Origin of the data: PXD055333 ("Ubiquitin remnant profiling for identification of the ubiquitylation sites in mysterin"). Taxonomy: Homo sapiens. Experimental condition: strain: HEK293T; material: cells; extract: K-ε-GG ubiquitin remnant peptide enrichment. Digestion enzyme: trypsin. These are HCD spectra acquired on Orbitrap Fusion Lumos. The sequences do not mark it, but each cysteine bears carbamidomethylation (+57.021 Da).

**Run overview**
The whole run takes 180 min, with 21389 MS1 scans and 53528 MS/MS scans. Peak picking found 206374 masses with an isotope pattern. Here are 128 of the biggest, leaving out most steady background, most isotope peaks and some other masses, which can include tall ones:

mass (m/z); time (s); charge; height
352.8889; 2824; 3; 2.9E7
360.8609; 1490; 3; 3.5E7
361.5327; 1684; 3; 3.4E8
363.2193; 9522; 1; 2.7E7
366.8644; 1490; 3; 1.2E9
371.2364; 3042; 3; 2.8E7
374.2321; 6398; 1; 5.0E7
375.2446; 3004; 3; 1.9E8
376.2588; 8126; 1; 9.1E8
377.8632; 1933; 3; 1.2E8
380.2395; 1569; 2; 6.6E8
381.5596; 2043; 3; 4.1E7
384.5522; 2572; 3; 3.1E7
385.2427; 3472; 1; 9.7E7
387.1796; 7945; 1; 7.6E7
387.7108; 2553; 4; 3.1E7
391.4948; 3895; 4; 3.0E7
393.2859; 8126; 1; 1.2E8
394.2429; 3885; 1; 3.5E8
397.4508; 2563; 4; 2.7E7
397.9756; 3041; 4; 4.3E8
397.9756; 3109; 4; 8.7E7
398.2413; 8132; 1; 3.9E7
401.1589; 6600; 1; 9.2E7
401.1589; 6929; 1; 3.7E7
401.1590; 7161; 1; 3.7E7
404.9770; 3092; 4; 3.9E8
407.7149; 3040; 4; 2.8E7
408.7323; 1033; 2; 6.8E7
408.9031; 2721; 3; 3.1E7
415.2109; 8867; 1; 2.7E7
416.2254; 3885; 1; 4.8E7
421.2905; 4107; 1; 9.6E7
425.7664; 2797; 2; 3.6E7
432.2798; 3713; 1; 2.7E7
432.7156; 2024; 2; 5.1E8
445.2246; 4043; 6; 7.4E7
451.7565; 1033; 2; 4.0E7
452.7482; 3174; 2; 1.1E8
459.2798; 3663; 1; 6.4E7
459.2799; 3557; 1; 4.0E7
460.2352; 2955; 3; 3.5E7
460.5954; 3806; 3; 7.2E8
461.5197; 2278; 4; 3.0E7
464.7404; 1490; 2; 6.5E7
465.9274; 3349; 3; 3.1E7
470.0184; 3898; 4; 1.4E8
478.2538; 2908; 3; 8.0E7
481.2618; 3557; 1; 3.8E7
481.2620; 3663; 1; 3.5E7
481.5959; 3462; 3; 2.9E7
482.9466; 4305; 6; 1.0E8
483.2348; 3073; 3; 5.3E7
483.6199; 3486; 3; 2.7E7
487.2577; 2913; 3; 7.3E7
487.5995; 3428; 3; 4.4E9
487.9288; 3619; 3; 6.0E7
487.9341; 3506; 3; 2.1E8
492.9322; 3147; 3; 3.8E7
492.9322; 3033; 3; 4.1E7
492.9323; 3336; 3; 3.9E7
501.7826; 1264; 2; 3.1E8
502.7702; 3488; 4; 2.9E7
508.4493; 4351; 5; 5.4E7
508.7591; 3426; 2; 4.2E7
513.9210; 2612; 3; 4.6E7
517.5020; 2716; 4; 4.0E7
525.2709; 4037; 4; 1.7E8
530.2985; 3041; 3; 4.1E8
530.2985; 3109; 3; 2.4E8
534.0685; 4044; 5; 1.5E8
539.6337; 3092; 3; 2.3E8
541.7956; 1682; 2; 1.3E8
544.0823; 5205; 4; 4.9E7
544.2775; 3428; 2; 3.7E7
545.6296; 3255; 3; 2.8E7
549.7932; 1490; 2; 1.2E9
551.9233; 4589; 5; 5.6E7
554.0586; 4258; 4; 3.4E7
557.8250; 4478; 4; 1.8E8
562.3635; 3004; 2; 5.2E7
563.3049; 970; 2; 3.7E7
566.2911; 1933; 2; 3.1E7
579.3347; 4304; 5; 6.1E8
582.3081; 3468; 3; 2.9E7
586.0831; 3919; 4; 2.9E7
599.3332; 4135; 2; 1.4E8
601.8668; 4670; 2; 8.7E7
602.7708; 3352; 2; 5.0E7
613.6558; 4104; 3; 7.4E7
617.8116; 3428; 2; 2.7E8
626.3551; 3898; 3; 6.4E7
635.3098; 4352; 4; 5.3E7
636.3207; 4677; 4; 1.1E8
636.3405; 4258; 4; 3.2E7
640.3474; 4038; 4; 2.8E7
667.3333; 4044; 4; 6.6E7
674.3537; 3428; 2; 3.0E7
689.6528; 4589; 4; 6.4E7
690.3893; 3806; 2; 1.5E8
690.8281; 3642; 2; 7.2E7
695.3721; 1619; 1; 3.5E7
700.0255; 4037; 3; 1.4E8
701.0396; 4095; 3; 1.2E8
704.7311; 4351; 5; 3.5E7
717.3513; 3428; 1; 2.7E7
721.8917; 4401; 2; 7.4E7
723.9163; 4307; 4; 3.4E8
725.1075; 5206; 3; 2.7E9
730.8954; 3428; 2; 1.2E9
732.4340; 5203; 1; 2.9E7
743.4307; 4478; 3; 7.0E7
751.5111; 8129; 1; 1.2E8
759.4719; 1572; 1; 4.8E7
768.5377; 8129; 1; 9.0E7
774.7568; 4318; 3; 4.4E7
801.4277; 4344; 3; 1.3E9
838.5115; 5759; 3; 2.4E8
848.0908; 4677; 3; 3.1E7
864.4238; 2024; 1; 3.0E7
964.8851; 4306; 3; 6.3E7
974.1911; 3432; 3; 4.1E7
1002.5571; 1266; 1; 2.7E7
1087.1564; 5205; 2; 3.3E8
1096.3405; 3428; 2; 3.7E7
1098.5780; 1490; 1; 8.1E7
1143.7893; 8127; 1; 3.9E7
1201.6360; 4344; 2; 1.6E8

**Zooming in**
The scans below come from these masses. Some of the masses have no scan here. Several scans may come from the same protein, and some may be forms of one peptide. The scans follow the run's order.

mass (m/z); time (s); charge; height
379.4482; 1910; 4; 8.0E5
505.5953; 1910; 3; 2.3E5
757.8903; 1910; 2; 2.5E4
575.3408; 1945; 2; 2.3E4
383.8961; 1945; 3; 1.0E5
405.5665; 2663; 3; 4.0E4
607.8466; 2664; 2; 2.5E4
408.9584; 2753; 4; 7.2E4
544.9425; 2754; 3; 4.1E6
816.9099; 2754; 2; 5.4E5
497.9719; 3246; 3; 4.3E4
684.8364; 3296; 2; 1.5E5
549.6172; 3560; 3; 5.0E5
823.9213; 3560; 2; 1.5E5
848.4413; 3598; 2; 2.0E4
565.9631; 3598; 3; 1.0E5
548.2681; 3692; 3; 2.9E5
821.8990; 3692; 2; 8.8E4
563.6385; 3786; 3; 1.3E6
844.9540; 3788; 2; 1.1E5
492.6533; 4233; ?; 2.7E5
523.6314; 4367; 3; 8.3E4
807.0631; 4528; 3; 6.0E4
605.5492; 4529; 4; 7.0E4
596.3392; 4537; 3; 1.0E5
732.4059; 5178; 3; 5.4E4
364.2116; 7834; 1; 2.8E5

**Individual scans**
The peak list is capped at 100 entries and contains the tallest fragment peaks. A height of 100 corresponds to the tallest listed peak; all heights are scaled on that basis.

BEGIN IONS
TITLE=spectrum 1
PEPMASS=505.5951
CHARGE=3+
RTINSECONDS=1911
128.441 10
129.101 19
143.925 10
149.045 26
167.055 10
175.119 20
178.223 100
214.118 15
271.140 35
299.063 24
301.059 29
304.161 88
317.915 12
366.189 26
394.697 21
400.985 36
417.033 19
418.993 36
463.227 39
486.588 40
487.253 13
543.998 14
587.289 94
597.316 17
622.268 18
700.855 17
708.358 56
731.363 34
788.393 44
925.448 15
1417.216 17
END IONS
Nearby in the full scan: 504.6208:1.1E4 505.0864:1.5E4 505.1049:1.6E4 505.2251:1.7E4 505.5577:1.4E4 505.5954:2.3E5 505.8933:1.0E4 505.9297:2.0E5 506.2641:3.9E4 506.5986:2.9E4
Putative peptide: VK[GG]TFHGPSKDER (prob. 0.99)
Peaks accounted for:
175.119	y1
304.161	y2
366.189	y6 2+
394.697	y7 2+
463.227	y8 2+
587.289	y10 2+
597.316	b10-H2O 2+
708.358	y11 2+
731.363	y6
788.393	y7
925.448	y8

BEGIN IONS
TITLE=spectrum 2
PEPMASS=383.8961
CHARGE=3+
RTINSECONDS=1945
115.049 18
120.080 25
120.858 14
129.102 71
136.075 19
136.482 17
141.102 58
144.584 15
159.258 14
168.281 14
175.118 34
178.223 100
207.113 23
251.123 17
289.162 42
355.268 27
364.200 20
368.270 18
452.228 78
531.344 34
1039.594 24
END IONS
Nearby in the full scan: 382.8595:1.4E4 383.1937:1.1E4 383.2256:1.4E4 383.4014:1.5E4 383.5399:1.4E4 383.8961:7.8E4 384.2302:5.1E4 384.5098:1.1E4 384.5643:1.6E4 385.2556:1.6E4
Putative peptide: KLITK[GG]YNR (prob. 0.99)
Peaks accounted for:
136.075	imm. Y
175.118	y1
289.162	y2
355.268	b3
452.228	y3

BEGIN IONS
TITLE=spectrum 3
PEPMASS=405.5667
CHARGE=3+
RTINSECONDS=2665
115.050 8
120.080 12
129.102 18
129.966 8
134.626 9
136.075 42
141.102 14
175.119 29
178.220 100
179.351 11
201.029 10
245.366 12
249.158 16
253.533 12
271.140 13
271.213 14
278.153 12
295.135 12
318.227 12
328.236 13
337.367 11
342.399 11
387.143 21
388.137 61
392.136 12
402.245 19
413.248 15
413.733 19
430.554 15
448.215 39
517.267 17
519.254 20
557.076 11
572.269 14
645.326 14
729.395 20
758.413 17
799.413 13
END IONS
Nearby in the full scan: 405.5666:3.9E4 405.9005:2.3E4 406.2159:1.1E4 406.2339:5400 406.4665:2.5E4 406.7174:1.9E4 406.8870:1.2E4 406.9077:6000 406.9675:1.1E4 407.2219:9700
Putative peptide: LTK[GG]LQDNLR (prob. 0.90)
Peaks accounted for:
175.119	y1
402.245	y3
517.267	y4
645.326	y5
758.413	y6

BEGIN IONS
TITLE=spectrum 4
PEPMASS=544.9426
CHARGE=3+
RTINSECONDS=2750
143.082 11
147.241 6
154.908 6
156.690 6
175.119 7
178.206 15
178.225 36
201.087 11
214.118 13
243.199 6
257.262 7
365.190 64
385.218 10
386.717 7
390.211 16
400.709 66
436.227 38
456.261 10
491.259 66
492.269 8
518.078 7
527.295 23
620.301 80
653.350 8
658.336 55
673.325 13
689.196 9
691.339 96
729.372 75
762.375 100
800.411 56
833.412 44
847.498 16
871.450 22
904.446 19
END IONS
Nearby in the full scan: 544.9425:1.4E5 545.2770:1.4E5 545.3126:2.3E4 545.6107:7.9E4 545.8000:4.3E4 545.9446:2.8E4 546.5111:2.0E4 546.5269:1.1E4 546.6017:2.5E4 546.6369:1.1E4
Putative peptide: AK[GG]AAAMAAAAAETSQR (prob. 0.99)
Peaks accounted for:
143.082	internal-AA
175.119	y1
201.087	internal-AE
214.118	internal-AAA
365.190	b7 2+
385.218	b3
390.211	y3
400.709	b8 2+
436.227	b9 2+
456.261	b4
491.259	y4
527.295	b5
620.301	y5
658.336	b6
673.325	y6-H2O
691.339	y6
729.372	b7
762.375	y7
800.411	b8
833.412	y8
871.450	b9
904.446	y9

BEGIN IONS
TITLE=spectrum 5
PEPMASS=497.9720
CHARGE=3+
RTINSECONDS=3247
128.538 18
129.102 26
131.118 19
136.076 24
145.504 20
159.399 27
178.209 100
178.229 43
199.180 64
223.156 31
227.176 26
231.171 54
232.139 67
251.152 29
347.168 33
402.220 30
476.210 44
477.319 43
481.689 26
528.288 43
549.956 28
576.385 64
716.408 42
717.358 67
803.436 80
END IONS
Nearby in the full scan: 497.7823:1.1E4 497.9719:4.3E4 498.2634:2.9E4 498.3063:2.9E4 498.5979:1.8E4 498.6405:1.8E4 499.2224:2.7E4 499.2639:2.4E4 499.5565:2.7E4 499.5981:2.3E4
Putative peptide: HIILVLSGK[GG]GGVGK (prob. 0.45) / HIILVLSGKGGVGK[GG] (prob. 0.45)
Peaks accounted for (best match):
129.102	y1-H2O
223.156	a2
251.152	b2
402.220	y8 2+
477.319	b4
576.385	b5
716.408	y7
803.436	y8

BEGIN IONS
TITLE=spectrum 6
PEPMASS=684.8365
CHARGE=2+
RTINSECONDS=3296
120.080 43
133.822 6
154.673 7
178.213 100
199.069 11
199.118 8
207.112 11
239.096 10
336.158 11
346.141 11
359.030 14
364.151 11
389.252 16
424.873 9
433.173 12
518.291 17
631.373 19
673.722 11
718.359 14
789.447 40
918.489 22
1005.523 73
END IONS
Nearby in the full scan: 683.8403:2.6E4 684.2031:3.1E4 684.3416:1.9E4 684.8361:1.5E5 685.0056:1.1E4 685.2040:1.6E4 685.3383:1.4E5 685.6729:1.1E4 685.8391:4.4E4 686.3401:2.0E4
Putative peptide: [Acetyl]-SSFSESALEK[GG]K (prob. 0.95)
Peaks accounted for:
120.080	imm. F
199.069	b2-H2O
336.158	a3
346.141	b3-H2O
364.151	b3
389.252	y2
433.173	b4-H2O
518.291	y3
631.373	y4
789.447	y6
918.489	y7
1005.523	y8

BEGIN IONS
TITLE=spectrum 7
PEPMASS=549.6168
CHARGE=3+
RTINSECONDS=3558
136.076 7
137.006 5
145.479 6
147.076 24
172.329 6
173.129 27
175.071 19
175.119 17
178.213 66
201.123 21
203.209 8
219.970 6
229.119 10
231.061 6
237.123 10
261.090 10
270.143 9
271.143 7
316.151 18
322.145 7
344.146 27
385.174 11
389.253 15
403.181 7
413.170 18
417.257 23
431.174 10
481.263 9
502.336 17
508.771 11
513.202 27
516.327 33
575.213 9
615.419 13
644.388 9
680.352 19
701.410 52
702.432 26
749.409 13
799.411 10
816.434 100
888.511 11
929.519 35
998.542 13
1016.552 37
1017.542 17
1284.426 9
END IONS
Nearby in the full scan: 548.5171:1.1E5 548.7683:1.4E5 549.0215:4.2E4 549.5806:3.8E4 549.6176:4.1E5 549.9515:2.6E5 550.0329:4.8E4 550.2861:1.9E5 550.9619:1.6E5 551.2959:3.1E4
Putative peptide: SSLDDLSIDGQVK[GG]R (prob. 0.99)
Peaks accounted for:
147.076	a2
173.129	internal-SL-CO
175.071	b2
175.119	y1
201.123	internal-SL
229.119	internal-LD
231.061	internal-DD
270.143	b3-H2O
316.151	internal-SLD
344.146	internal-LDD
385.174	b4-H2O
403.181	b4
417.257	y2
508.771	y8 2+
516.327	y3
644.388	y4
680.352	y11 2+
701.410	y5
799.411	y6-NH3
816.434	y6
929.519	y7
998.542	y8-H2O
1016.552	y8

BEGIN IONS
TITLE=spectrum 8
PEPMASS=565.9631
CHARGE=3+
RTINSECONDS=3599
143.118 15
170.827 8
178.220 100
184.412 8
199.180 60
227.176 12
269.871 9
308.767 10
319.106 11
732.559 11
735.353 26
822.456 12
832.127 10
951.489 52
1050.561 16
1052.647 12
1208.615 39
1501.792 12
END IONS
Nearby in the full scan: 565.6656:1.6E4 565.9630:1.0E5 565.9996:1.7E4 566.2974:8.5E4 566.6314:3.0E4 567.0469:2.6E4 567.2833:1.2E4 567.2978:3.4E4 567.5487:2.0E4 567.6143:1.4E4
Putative peptide: LITCGTVEEK[GG]IYR (prob. 0.90)
Peaks accounted for:
199.180	a2
227.176	b2
319.106	internal-TCG
735.353	y11 2+
822.456	y5
951.489	y6
1050.561	y7
1208.615	y9

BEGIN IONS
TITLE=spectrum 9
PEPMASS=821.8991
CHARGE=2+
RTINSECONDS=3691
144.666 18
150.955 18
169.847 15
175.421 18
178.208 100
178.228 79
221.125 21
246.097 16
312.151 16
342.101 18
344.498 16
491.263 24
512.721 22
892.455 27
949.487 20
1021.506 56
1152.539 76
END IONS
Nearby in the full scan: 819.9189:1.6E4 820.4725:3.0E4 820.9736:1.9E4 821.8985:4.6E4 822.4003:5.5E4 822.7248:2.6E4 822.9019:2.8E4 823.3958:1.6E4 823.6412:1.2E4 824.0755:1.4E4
Putative peptide: TFK[GG]MEYENPITR (prob. 0.90)
Peaks accounted for:
221.125	a2
491.263	b3
892.455	y7
1021.506	y8
1152.539	y9

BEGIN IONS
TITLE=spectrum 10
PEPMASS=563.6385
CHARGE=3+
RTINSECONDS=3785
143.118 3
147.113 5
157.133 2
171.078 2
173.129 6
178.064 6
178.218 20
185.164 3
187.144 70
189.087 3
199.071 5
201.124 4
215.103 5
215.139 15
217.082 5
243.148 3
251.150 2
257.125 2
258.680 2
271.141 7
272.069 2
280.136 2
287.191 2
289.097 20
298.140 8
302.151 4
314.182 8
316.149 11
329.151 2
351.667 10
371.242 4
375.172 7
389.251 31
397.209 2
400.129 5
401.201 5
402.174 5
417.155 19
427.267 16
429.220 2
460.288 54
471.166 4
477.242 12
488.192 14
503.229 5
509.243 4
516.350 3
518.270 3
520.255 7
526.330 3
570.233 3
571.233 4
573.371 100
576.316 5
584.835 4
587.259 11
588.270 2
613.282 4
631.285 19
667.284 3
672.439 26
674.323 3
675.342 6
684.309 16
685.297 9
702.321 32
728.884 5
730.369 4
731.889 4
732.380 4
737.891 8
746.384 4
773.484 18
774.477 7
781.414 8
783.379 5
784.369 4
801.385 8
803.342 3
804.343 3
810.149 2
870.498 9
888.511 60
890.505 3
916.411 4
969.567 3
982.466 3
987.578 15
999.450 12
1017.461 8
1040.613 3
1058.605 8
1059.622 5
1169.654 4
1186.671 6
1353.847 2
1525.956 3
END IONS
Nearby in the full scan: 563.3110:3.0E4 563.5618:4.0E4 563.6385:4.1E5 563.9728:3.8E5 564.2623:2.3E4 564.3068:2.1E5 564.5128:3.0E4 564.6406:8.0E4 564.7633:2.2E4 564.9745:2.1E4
Putative peptide: EMK[GG]QATDLKAAQLK (prob. 0.90)
Peaks accounted for:
147.113	y1
316.149	b4 2+
351.667	b5 2+
503.229	b3
584.835	y11-H2O 2+
613.282	b4-H2O
631.285	b4
674.323	a5
684.309	b5-H2O
685.297	b5-NH3
702.321	b5
969.567	y9-H2O
987.578	y9
1040.613	y10-H2O
1058.605	y10
1169.654	y11-NH3
1186.671	y11

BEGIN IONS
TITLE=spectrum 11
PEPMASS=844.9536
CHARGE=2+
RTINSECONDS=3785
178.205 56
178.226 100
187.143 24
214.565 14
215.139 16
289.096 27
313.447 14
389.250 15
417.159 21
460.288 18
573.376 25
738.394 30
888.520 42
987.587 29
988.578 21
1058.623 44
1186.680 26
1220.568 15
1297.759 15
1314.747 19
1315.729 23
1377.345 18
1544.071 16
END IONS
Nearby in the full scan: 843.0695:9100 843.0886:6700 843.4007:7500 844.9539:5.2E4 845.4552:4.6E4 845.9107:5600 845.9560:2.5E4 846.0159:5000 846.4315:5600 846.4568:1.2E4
The same neutral mass as scan 10, in a different charge state and at about the same time. Shared peaks include that scan's y9, y10 and y11.
Putative peptide: EMK[GG]QATDLKAAQLK (prob. 0.60)
Peaks accounted for:
987.587	y9
1058.623	y10
1186.680	y11

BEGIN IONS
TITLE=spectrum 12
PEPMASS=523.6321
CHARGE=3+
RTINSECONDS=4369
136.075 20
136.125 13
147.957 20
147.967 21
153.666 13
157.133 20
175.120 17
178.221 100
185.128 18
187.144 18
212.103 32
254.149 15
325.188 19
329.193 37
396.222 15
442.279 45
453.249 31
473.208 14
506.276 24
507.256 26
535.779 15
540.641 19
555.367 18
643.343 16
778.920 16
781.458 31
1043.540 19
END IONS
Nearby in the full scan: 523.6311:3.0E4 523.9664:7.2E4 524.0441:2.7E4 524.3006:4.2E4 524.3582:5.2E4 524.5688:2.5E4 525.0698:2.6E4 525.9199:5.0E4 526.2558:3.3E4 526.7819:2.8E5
Putative peptide: ALVK[GG]FDPEIIGPR (prob. 0.99)
Peaks accounted for:
157.133	a2
175.120	y1
185.128	b2
329.193	y3
442.279	y4
555.367	y5
643.343	y10 2+
781.458	y7
1043.540	y9

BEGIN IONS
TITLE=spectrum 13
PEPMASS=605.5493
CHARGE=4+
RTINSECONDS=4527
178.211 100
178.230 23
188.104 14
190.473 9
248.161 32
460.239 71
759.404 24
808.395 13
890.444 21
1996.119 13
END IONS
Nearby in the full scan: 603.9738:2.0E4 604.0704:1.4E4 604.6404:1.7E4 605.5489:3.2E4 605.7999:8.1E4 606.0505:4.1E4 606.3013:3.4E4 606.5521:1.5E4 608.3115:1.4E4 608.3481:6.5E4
Putative peptide: NTFDHPYPTTK[GG]LMWIPDTK (prob. 0.60)
Peaks accounted for:
188.104	a2
248.161	y2
460.239	y4
759.404	y6
890.444	y7

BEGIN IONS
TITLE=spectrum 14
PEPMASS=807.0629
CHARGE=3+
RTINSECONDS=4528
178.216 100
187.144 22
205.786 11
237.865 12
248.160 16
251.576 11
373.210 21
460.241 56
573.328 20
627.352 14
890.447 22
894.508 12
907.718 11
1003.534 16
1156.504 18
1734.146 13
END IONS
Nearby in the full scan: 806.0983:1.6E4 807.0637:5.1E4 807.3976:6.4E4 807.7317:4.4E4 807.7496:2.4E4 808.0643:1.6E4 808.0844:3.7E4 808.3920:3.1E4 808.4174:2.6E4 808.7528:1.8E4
Putative peptide: NTFDHPYPTTK[GG]LMWIPDTK (prob. 0.90)
Peaks accounted for:
248.160	y2
460.241	y4
573.328	y5
890.447	y7
1003.534	y8
1156.504	b10-H2O

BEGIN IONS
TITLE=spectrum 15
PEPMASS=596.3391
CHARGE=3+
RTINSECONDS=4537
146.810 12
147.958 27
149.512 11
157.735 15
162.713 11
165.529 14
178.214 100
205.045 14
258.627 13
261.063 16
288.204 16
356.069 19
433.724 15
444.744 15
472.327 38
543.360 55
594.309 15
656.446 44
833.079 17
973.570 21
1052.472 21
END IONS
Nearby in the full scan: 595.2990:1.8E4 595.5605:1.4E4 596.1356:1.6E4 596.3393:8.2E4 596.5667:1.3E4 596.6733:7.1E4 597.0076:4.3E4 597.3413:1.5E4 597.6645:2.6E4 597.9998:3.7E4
Putative peptide: GGVGK[GG]STISTELALALR (prob. 0.90)
Peaks accounted for:
288.204	y2
472.327	y4
543.360	y5
656.446	y6
973.570	y9

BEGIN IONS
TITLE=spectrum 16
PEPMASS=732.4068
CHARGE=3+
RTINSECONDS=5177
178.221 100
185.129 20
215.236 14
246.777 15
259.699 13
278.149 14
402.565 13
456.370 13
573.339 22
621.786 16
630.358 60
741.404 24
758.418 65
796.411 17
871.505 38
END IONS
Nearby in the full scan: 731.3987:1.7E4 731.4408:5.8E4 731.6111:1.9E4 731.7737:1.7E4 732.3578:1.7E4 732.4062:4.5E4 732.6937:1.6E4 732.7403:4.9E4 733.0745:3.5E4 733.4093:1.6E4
Putative peptide: IAIDNLEK[GG]AELLQGGDLLR (prob. 0.90)
Peaks accounted for:
185.129	b2
573.339	y5
630.358	y6
758.418	y7
871.505	y8

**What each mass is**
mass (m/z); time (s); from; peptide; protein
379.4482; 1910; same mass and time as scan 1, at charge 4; VK[GG]TFHGPSKDER; ERCC6L
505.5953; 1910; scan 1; VK[GG]TFHGPSKDER; ERCC6L
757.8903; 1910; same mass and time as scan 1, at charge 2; VK[GG]TFHGPSKDER; ERCC6L
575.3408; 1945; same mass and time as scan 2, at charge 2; KLITK[GG]YNR; BNIP1
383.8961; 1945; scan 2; KLITK[GG]YNR; BNIP1
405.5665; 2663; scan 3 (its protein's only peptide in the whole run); LTK[GG]LQDNLR; MED30 (rests on one peptide)
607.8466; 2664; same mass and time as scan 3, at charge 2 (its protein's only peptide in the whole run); LTK[GG]LQDNLR; MED30 (rests on one peptide)
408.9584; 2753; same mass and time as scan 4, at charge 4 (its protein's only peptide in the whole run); AK[GG]AAAMAAAAAETSQR; NDFIP2 (rests on one peptide)
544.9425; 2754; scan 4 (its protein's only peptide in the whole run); AK[GG]AAAMAAAAAETSQR; NDFIP2 (rests on one peptide)
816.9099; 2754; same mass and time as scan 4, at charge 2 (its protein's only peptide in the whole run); AK[GG]AAAMAAAAAETSQR; NDFIP2 (rests on one peptide)
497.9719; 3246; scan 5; HIILVLSGK[GG]GGVGK (site uncertain); NUBP2
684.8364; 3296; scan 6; [Acetyl]-SSFSESALEK[GG]K; RPRD1B
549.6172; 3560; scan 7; SSLDDLSIDGQVK[GG]R; ABHD6
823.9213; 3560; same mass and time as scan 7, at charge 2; SSLDDLSIDGQVK[GG]R; ABHD6
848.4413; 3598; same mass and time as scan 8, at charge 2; LITCGTVEEK[GG]IYR; ERCC6L
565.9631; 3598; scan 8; LITCGTVEEK[GG]IYR; ERCC6L
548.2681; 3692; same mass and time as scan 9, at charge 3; TFK[GG]MEYENPITR; ERCC6L
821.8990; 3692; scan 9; TFK[GG]MEYENPITR; ERCC6L
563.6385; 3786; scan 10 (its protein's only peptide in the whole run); EMK[GG]QATDLKAAQLK; GPATCH1 (rests on one peptide)
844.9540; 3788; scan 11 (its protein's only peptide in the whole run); EMK[GG]QATDLKAAQLK (uncertain); GPATCH1, if the peptide is right (rests on one peptide)
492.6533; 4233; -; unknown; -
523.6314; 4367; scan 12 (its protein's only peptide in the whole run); ALVK[GG]FDPEIIGPR; ATP7B (rests on one peptide)
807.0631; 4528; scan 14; NTFDHPYPTTK[GG]LMWIPDTK; DCAF7
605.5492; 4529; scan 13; NTFDHPYPTTK[GG]LMWIPDTK (uncertain); DCAF7, if the peptide is right
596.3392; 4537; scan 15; GGVGK[GG]STISTELALALR; NUBP2
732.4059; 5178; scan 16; IAIDNLEK[GG]AELLQGGDLLR; BNIP1
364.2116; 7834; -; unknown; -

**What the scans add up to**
- Scans 1, 8 and 9: 3 peptides of DNA excision repair protein ERCC-6-like (ERCC6L, Q2NKX8). These scans cover residues 173-184, 285-296 and 584-596 of its 1250 residues.
- Scans 2 and 16: 2 peptides of Vesicle transport protein SEC20 (BNIP1, Q12981). These scans cover residues 104-122 and 189-196 of its 228 residues.
- Scans 5 and 15: 2 peptides of Cytosolic Fe-S cluster assembly factor NUBP2 (NUBP2, Q9Y5Y2). These scans cover residues 15-40 of its 271 residues.